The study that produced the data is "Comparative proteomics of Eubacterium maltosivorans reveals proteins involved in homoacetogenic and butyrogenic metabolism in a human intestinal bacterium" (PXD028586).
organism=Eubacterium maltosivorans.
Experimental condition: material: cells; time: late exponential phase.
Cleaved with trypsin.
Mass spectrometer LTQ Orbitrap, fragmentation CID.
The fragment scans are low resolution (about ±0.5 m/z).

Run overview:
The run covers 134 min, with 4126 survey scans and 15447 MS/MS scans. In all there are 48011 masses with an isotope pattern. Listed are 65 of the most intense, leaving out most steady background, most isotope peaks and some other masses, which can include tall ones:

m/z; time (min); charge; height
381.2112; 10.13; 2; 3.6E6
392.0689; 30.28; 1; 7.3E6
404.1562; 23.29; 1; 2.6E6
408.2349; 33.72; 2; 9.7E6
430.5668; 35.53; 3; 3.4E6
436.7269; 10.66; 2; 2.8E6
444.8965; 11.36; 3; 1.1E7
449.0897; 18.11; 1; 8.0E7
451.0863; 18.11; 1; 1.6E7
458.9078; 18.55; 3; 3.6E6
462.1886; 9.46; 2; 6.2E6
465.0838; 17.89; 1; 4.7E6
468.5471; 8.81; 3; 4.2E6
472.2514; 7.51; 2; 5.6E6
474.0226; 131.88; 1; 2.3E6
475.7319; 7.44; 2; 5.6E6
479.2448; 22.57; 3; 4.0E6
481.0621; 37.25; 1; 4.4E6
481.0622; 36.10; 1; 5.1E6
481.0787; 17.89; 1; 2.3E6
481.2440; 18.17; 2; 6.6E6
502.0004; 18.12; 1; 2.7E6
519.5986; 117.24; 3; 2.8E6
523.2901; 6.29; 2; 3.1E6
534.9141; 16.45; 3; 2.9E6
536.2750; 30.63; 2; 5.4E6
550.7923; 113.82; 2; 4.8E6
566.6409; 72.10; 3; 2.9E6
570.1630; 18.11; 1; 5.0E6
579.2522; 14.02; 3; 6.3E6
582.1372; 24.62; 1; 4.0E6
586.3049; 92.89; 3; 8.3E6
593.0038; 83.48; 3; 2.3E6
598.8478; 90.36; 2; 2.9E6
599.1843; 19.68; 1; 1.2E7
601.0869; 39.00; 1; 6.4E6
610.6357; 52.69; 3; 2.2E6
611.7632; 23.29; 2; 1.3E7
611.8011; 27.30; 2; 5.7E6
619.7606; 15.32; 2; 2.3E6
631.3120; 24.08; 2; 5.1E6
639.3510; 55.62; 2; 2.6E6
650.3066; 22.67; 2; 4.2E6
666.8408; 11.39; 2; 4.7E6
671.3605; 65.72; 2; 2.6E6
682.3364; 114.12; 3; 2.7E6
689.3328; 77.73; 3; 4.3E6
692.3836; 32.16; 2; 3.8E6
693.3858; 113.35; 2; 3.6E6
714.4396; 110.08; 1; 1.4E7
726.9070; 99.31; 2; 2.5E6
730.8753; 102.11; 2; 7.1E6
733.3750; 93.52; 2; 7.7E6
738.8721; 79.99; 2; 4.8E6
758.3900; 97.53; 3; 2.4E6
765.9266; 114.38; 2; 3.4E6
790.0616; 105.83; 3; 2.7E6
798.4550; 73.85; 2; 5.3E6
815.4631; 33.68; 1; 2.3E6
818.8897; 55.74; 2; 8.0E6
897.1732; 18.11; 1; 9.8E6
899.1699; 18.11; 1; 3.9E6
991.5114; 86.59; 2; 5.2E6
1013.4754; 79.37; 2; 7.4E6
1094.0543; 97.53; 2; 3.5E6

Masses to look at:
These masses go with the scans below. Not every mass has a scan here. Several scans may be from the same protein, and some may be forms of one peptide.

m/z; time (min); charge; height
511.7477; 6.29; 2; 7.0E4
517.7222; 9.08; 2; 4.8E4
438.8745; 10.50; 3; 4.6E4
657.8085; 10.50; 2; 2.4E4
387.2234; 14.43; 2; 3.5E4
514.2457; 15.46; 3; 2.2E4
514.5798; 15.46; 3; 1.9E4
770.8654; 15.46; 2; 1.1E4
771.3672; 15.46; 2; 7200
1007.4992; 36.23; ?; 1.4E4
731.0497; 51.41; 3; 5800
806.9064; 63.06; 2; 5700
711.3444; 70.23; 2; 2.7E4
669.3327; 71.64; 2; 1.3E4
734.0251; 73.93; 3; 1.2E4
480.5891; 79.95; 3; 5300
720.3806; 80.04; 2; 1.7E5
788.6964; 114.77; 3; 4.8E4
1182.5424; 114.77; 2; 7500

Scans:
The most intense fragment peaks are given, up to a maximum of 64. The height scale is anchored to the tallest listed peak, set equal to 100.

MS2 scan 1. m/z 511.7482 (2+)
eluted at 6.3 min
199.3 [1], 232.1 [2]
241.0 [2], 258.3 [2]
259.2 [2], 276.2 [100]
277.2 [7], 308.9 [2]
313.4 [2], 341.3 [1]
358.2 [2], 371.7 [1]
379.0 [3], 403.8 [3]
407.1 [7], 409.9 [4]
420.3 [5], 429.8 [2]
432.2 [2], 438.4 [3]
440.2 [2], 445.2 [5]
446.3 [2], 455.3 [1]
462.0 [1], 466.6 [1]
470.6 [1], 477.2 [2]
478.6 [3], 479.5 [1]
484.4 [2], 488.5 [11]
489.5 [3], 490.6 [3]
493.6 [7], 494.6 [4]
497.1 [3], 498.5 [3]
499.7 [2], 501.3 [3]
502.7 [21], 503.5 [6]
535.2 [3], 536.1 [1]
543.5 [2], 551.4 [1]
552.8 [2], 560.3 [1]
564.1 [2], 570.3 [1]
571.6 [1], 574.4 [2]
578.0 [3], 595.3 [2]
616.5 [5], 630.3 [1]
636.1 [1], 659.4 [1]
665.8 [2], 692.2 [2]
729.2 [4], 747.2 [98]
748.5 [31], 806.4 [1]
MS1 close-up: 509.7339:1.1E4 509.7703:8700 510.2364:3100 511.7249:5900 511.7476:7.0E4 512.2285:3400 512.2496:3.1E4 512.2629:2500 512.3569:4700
Peak assignments: 276.2 (y_2), 407.1 (b_4), 409.9 (y_7++), 488.5 (y_4), 489.5 (y_4 isotope), 502.7 (p-H2O++), 535.2 (b_5), 536.1 (b_5 isotope), 616.5 (y_5), 729.2 (b_7-H2O), 747.2 (b_7)
First choice: FGSDKPDTR
Certainty: 0.95

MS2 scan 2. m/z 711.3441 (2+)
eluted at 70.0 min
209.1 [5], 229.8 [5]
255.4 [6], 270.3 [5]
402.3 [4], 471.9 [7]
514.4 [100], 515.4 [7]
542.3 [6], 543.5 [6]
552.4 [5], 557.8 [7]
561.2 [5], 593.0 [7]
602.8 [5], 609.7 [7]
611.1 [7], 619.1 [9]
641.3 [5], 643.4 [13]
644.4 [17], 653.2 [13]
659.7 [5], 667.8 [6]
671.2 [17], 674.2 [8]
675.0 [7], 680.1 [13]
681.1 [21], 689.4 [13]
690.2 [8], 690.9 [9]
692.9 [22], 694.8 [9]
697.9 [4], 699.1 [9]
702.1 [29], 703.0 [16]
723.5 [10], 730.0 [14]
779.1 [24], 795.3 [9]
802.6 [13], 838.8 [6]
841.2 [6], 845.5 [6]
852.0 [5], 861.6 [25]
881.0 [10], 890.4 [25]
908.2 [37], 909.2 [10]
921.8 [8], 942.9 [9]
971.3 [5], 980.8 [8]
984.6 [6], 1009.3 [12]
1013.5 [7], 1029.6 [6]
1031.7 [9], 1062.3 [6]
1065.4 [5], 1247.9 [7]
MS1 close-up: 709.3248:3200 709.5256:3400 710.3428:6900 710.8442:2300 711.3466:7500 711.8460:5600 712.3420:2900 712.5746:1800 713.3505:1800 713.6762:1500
Peak assignments: 514.4 (y_4), 515.4 (y_4 isotope), 543.5 (b_6-H2O), 561.2 (b_6), 643.4 (y_5), 861.6 (y_7), 890.4 (b_9-H2O), 908.2 (b_9), 909.2 (b_9 isotope), 1065.4 (y_9)
First choice: AEVGGFFAEPQNR
Certainty: 0.99

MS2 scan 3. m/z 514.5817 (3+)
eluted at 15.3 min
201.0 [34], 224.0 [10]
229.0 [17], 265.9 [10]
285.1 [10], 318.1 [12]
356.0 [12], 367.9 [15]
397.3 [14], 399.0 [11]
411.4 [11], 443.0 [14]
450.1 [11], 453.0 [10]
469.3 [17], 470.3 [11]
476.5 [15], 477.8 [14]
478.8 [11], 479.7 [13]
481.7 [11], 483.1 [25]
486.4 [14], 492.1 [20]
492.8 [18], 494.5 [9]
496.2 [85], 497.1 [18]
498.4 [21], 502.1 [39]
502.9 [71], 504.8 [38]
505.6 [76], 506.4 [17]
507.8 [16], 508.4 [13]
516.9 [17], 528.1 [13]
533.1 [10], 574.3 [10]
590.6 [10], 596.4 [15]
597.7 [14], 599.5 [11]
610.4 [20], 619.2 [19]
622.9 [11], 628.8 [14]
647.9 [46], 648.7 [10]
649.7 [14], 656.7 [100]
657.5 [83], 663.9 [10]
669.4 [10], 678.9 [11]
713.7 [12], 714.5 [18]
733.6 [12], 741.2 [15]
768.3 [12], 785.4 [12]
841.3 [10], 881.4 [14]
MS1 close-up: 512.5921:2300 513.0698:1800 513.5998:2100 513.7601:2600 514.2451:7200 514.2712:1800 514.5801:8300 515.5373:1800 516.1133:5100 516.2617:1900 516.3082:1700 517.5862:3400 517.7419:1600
Peak assignments: 201.0 (a_2), 508.4 (p-H2O+++), 599.5 (y_11++), 610.4 (y_5), 656.7 (y_12++)
First choice: DIDGKATETSYNAR via the M+1 peak
Certainty: 0.95

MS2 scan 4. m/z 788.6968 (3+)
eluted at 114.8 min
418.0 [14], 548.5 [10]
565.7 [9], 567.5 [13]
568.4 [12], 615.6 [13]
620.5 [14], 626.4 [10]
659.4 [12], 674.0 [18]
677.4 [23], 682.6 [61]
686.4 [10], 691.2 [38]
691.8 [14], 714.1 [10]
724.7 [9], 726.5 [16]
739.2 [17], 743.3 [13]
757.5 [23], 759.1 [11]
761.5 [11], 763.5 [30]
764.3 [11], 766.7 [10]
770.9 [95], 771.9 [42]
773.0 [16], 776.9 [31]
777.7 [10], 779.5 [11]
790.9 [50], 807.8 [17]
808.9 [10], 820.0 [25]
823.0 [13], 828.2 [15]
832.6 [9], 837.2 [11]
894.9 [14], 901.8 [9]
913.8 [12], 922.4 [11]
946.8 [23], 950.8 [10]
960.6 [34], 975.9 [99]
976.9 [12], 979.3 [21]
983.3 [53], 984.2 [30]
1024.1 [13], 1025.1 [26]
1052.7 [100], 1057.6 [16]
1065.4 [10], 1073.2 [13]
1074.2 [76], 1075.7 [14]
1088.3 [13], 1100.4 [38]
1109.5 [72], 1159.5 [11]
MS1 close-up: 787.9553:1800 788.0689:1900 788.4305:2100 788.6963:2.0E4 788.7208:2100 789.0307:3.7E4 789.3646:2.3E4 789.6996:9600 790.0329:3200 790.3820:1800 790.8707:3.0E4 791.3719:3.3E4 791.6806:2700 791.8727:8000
Peak assignments: 565.7 (y_9++), 567.5 (b_10++), 674.0 (y_11++ or y_6-NH3), 691.2 (y_6), 837.2 (b_14++), 894.9 (b_15++), 960.6 (b_16++), 983.3 (y_8), 984.2 (y_8 isotope), 1074.2 (b_18++), 1100.4 (b_19-H2O++), 1109.5 (b_19++)
First choice: TVSNMKDLEDTFYEDMQVAK
Certainty: 0.99

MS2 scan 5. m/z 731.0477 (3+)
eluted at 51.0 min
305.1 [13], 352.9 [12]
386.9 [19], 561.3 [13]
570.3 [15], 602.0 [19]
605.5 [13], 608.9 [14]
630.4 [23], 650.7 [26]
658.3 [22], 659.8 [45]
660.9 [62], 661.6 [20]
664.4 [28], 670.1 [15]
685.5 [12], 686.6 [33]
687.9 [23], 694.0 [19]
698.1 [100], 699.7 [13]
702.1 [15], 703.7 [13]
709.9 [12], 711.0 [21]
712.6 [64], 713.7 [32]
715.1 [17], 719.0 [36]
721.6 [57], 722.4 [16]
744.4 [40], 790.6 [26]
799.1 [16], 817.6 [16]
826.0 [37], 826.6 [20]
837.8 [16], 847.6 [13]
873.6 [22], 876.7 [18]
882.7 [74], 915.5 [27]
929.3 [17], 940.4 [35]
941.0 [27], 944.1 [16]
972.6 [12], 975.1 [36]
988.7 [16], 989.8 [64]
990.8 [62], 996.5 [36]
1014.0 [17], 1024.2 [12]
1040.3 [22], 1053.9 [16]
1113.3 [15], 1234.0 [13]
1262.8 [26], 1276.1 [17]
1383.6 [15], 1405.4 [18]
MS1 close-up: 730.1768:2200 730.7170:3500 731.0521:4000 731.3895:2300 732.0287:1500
Peak assignments: 305.1 (y_3), 570.3 (y_6), 658.3 (y_13++ or b_13-H2O++), 698.1 (y_20+++), 715.1 (b_14-H2O++), 721.6 (y_14++), 744.4 (y_7), 790.6 (y_15++), 826.0 (y_16++), 873.6 (y_17-H2O++), 876.7 (b_8), 882.7 (y_17++), 940.4 (y_18++), 989.8 (y_19++), 1262.8 (b_12)
First choice: VLVDIAHKEGAEAIC(+71.04)HGATGK via the M+1 peak
Certainty: 0.99

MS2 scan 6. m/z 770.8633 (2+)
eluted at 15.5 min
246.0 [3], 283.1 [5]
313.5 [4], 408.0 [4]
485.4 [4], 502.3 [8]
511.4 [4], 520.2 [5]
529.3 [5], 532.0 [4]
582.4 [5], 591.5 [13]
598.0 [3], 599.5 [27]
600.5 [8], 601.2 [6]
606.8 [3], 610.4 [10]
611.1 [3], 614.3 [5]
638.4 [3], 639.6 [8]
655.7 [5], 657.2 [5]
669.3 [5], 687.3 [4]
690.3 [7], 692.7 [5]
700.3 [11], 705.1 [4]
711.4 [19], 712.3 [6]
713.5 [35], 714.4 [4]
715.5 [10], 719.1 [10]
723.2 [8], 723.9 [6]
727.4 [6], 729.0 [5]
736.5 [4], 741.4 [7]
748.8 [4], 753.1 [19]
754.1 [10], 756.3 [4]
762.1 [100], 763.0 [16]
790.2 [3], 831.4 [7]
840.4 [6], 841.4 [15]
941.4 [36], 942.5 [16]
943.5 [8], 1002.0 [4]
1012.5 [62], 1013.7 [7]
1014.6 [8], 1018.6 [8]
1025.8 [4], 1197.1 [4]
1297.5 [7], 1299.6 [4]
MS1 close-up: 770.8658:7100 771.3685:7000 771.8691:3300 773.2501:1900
Peak assignments: 511.4 (b_5-H2O), 529.3 (b_5), 582.4 (b_6-H2O), 591.5 (b_11++), 599.5 (y_11++), 610.4 (y_5), 711.4 (y_6), 712.3 (y_6 isotope), 713.5 (y_13++), 762.1 (p-H2O++), 840.4 (y_7), 941.4 (y_8), 942.5 (y_8 isotope), 1012.5 (y_9), 1013.7 (y_9 isotope), 1018.6 (b_10)
First choice: DIDGKATETSYNAR
Certainty: 0.99

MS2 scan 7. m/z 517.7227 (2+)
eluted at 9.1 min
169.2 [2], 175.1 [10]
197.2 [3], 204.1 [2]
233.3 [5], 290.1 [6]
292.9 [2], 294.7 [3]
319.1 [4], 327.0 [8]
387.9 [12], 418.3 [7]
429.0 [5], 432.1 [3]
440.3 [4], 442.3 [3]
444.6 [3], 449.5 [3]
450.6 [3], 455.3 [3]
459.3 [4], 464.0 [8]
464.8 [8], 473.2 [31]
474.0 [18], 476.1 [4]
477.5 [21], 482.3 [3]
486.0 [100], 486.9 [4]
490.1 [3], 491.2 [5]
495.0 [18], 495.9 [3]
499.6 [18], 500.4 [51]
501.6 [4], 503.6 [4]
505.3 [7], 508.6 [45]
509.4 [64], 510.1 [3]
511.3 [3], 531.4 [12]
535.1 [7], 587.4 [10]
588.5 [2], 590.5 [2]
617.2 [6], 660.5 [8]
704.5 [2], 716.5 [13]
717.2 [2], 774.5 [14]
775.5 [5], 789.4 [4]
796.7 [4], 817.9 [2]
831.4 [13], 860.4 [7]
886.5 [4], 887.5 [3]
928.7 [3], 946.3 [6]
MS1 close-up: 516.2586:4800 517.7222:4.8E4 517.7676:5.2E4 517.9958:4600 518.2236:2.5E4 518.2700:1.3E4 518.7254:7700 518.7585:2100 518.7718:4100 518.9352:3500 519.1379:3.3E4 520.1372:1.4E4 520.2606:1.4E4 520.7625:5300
Peak assignments: 204.1 (y_2), 473.2 (b_8++), 482.3 (b_4-H2O), 500.4 (b_4), 508.6 (p-H2O++), 587.4 (b_5), 588.5 (b_5 isotope), 716.5 (b_6), 831.4 (b_7)
First choice: DRDLSEDNA
Certainty: 0.98

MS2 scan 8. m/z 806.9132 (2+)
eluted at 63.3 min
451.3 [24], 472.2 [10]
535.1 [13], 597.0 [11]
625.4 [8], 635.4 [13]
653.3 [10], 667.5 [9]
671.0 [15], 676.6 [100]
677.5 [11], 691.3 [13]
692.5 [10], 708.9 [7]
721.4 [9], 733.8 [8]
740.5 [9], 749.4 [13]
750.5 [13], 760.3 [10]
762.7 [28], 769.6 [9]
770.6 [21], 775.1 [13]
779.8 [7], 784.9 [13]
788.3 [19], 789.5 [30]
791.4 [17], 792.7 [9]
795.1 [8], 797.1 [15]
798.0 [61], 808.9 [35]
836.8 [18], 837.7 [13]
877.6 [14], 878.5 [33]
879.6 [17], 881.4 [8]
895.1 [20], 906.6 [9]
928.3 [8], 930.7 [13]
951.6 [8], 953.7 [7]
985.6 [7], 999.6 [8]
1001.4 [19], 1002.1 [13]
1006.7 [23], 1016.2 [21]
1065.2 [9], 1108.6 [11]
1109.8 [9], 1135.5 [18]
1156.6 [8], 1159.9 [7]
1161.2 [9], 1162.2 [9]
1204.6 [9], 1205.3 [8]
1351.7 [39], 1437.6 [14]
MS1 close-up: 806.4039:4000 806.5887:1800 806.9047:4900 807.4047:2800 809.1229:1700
Peak assignments: 451.3 (y_3), 635.4 (y_5), 676.6 (y_11++), 749.4 (y_6), 877.6 (y_7), 1006.7 (y_8), 1135.5 (y_9), 1351.7 (y_11)
First choice: FISEEEKNAIFER via the M+1 peak
Certainty: 0.99

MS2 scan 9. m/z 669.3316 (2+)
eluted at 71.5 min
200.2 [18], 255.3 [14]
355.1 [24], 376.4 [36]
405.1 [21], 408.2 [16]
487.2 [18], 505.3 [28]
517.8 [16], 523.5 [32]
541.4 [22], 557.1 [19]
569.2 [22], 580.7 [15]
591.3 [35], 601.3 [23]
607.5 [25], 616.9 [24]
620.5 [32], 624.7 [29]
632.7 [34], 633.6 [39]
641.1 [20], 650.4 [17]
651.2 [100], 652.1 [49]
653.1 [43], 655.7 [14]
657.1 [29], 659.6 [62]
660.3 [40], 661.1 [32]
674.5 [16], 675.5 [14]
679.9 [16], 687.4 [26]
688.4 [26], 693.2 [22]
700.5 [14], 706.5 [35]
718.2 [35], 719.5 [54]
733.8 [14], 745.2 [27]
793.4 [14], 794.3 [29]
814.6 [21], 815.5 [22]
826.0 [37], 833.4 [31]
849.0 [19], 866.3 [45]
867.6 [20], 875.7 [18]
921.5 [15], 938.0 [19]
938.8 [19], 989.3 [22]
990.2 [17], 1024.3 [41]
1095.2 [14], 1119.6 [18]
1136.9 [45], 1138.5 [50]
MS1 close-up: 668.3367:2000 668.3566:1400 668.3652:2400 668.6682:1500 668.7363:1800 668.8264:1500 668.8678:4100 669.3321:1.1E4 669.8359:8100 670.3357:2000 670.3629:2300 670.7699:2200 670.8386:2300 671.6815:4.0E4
Peak assignments: 376.4 (y_3), 487.2 (y_4-H2O), 505.3 (y_4), 569.2 (y_10++), 601.3 (b_6-H2O), 620.5 (y_5), 660.3 (p-H2O++), 700.5 (b_7-H2O), 718.2 (b_7), 719.5 (y_6), 815.5 (b_8-H2O), 833.4 (b_8), 866.3 (y_7), 1024.3 (y_9), 1119.6 (y_10-H2O)
First choice: EALSAFVDETQK
Certainty: 0.99

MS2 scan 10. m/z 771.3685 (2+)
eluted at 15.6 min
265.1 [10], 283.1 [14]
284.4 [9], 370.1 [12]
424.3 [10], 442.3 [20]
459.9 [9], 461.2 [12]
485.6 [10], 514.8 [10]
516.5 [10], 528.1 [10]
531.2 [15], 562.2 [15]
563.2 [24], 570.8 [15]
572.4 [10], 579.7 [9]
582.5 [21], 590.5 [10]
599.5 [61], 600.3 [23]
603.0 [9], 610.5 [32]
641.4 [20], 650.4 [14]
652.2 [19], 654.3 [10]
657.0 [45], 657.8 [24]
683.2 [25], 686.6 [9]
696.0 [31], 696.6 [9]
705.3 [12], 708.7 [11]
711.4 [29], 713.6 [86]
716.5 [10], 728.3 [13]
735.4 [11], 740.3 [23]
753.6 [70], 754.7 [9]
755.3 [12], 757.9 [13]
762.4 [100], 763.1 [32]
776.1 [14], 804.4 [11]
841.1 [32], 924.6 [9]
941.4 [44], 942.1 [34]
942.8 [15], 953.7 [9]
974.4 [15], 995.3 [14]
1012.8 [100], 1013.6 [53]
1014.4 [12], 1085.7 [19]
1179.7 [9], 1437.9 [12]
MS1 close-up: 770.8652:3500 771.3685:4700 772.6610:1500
Peak assignments: 570.8 (y_10++), 572.4 (a_6), 599.5 (y_11++), 610.5 (y_5), 657.0 (y_12++), 683.2 (b_7-H2O), 711.4 (y_6), 713.6 (y_13++), 941.4 (y_8), 1012.8 (y_9), 1179.7 (y_11-H2O)
First choice: DIDGKATETSYNAR via the M+1 peak
Certainty: 0.99

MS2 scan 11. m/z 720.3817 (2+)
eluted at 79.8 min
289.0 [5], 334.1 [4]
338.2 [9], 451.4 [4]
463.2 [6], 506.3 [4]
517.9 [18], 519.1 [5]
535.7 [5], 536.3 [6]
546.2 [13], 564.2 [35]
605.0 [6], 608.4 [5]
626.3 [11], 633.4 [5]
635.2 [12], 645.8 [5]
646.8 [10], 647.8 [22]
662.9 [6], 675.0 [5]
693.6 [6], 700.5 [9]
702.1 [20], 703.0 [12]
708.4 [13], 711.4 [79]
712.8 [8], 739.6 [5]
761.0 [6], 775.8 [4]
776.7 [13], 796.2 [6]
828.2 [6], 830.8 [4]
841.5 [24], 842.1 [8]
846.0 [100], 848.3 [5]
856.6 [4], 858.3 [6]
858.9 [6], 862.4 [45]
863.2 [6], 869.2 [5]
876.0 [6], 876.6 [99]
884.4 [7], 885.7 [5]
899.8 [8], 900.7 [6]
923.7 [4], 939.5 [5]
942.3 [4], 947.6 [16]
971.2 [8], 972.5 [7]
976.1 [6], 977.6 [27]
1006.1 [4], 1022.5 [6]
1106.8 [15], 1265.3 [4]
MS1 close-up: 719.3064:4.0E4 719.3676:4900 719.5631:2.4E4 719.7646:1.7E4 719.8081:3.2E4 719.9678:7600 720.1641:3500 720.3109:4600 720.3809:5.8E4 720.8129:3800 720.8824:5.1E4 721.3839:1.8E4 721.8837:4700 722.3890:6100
Peak assignments: 334.1 (b_3), 338.2 (y_2), 451.4 (y_3), 463.2 (b_4), 536.3 (a_5), 546.2 (b_5-H2O), 564.2 (b_5 or y_4), 626.3 (y_11-H2O++), 635.2 (y_11++), 700.5 (b_7-H2O), 711.4 (p-H2O++), 876.6 (y_8), 977.6 (y_9), 1106.8 (y_10)
First choice: GIYETPGGTILYR
Certainty: 0.99

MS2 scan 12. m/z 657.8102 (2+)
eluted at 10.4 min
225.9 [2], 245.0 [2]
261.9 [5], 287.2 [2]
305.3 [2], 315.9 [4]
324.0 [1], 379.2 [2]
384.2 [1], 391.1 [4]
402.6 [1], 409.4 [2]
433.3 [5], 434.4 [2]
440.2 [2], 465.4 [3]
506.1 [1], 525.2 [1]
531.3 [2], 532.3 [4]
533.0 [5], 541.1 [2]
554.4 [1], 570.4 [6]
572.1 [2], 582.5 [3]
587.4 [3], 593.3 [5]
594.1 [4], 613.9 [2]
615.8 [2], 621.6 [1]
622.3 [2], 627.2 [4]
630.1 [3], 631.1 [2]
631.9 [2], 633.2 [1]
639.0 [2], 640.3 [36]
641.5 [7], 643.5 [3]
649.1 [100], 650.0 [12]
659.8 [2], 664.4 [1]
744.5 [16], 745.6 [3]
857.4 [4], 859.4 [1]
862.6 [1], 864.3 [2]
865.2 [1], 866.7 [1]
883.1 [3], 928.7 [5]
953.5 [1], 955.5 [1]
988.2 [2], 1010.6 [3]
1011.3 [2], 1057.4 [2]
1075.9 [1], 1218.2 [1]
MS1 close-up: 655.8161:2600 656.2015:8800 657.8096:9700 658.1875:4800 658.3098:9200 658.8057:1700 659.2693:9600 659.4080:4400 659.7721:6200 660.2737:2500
Peak assignments: 433.3 (y_5), 434.4 (y_5 isotope), 440.2 (b_5-H2O), 570.4 (y_6), 649.1 (p-H2O++), 744.5 (y_7), 745.6 (y_7 isotope), 857.4 (y_8), 928.7 (y_9), 1010.6 (b_10)
First choice: EGAEAIC(+71.04)HGATGK
Certainty: 0.99

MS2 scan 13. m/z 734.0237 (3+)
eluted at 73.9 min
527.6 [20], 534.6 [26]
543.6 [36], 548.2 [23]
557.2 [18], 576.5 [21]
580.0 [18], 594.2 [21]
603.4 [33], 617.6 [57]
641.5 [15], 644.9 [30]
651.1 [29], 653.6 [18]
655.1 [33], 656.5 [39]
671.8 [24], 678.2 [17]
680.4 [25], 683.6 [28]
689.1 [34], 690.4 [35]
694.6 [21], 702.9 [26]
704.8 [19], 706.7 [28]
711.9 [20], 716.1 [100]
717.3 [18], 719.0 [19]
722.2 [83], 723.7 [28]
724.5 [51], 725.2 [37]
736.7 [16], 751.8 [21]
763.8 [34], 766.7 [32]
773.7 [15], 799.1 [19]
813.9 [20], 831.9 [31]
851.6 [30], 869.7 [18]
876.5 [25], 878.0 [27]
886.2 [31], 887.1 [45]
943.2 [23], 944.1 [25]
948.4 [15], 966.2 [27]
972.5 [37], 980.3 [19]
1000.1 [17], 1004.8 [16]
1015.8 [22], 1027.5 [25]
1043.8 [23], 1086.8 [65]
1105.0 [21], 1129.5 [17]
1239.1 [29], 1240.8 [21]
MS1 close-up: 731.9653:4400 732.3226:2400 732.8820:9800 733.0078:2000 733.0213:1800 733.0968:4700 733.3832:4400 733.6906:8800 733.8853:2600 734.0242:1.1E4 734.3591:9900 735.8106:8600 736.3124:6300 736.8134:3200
Peak assignments: 557.2 (y_10++), 617.6 (b_11++), 724.5 (y_13++), 725.2 (b_13++), 851.6 (y_8), 943.2 (y_17++), 972.5 (b_9), 1000.1 (y_18++), 1043.8 (y_19++), 1086.8 (b_10)
First choice: ISNIKVPGYNFDTDTENGSK via the M+1 peak
Certainty: 0.90

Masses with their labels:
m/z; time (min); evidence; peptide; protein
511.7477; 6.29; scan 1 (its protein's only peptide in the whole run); FGSDKPDTR; aspS (rests on one peptide)
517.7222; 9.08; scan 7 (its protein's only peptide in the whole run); DRDLSEDNA; DUF86 domain-containing protein (A0A4P9C8Q1) (rests on one peptide)
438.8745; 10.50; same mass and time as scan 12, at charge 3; EGAEAIC(+71.04)HGATGK; argG
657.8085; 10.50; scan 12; EGAEAIC(+71.04)HGATGK; argG
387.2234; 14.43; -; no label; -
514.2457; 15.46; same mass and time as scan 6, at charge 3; DIDGKATETSYNAR; DUF2207 domain-containing protein (A0A4P9CBG6)
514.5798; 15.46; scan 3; DIDGKATETSYNAR via the M+1 peak; DUF2207 domain-containing protein (A0A4P9CBG6)
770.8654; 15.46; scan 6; DIDGKATETSYNAR; DUF2207 domain-containing protein (A0A4P9CBG6)
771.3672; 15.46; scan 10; DIDGKATETSYNAR via the M+1 peak; DUF2207 domain-containing protein (A0A4P9CBG6)
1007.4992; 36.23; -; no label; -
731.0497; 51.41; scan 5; VLVDIAHKEGAEAIC(+71.04)HGATGK via the M+1 peak; argG
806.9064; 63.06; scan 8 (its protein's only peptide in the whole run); FISEEEKNAIFER via the M+1 peak; aspS (rests on one peptide)
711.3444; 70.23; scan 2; AEVGGFFAEPQNR; DUF2207 domain-containing protein (A0A4P9CBG6)
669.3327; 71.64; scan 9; EALSAFVDETQK; argG
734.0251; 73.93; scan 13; ISNIKVPGYNFDTDTENGSK via the M+1 peak; DUF2207 domain-containing protein (A0A4P9CBG6)
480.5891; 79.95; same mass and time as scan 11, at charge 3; GIYETPGGTILYR; argG
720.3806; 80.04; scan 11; GIYETPGGTILYR; argG
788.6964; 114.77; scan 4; TVSNMKDLEDTFYEDMQVAK; DUF2207 domain-containing protein (A0A4P9CBG6)
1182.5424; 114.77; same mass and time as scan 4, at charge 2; TVSNMKDLEDTFYEDMQVAK; DUF2207 domain-containing protein (A0A4P9CBG6)

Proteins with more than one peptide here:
- Scans 1 and 8: 2 peptides of Aspartate--tRNA ligase (aspS, A0A4P9CEJ2). These scans cover residues 287-295 and 374-386 of its 591 residues.
- Scans 2, 3, 4, 6, 10 and 13: 4 peptides of DUF2207 domain-containing protein (CPZ25_016495, A0A4P9CBG6). These scans cover residues 76-109 and 344-376 of its 634 residues.
- Scans 5, 9, 11 and 12: 4 peptides of Argininosuccinate synthase (argG, A0A4P9C4Q6). These scans cover residues 101-121, 272-284 and 324-335 of its 413 residues.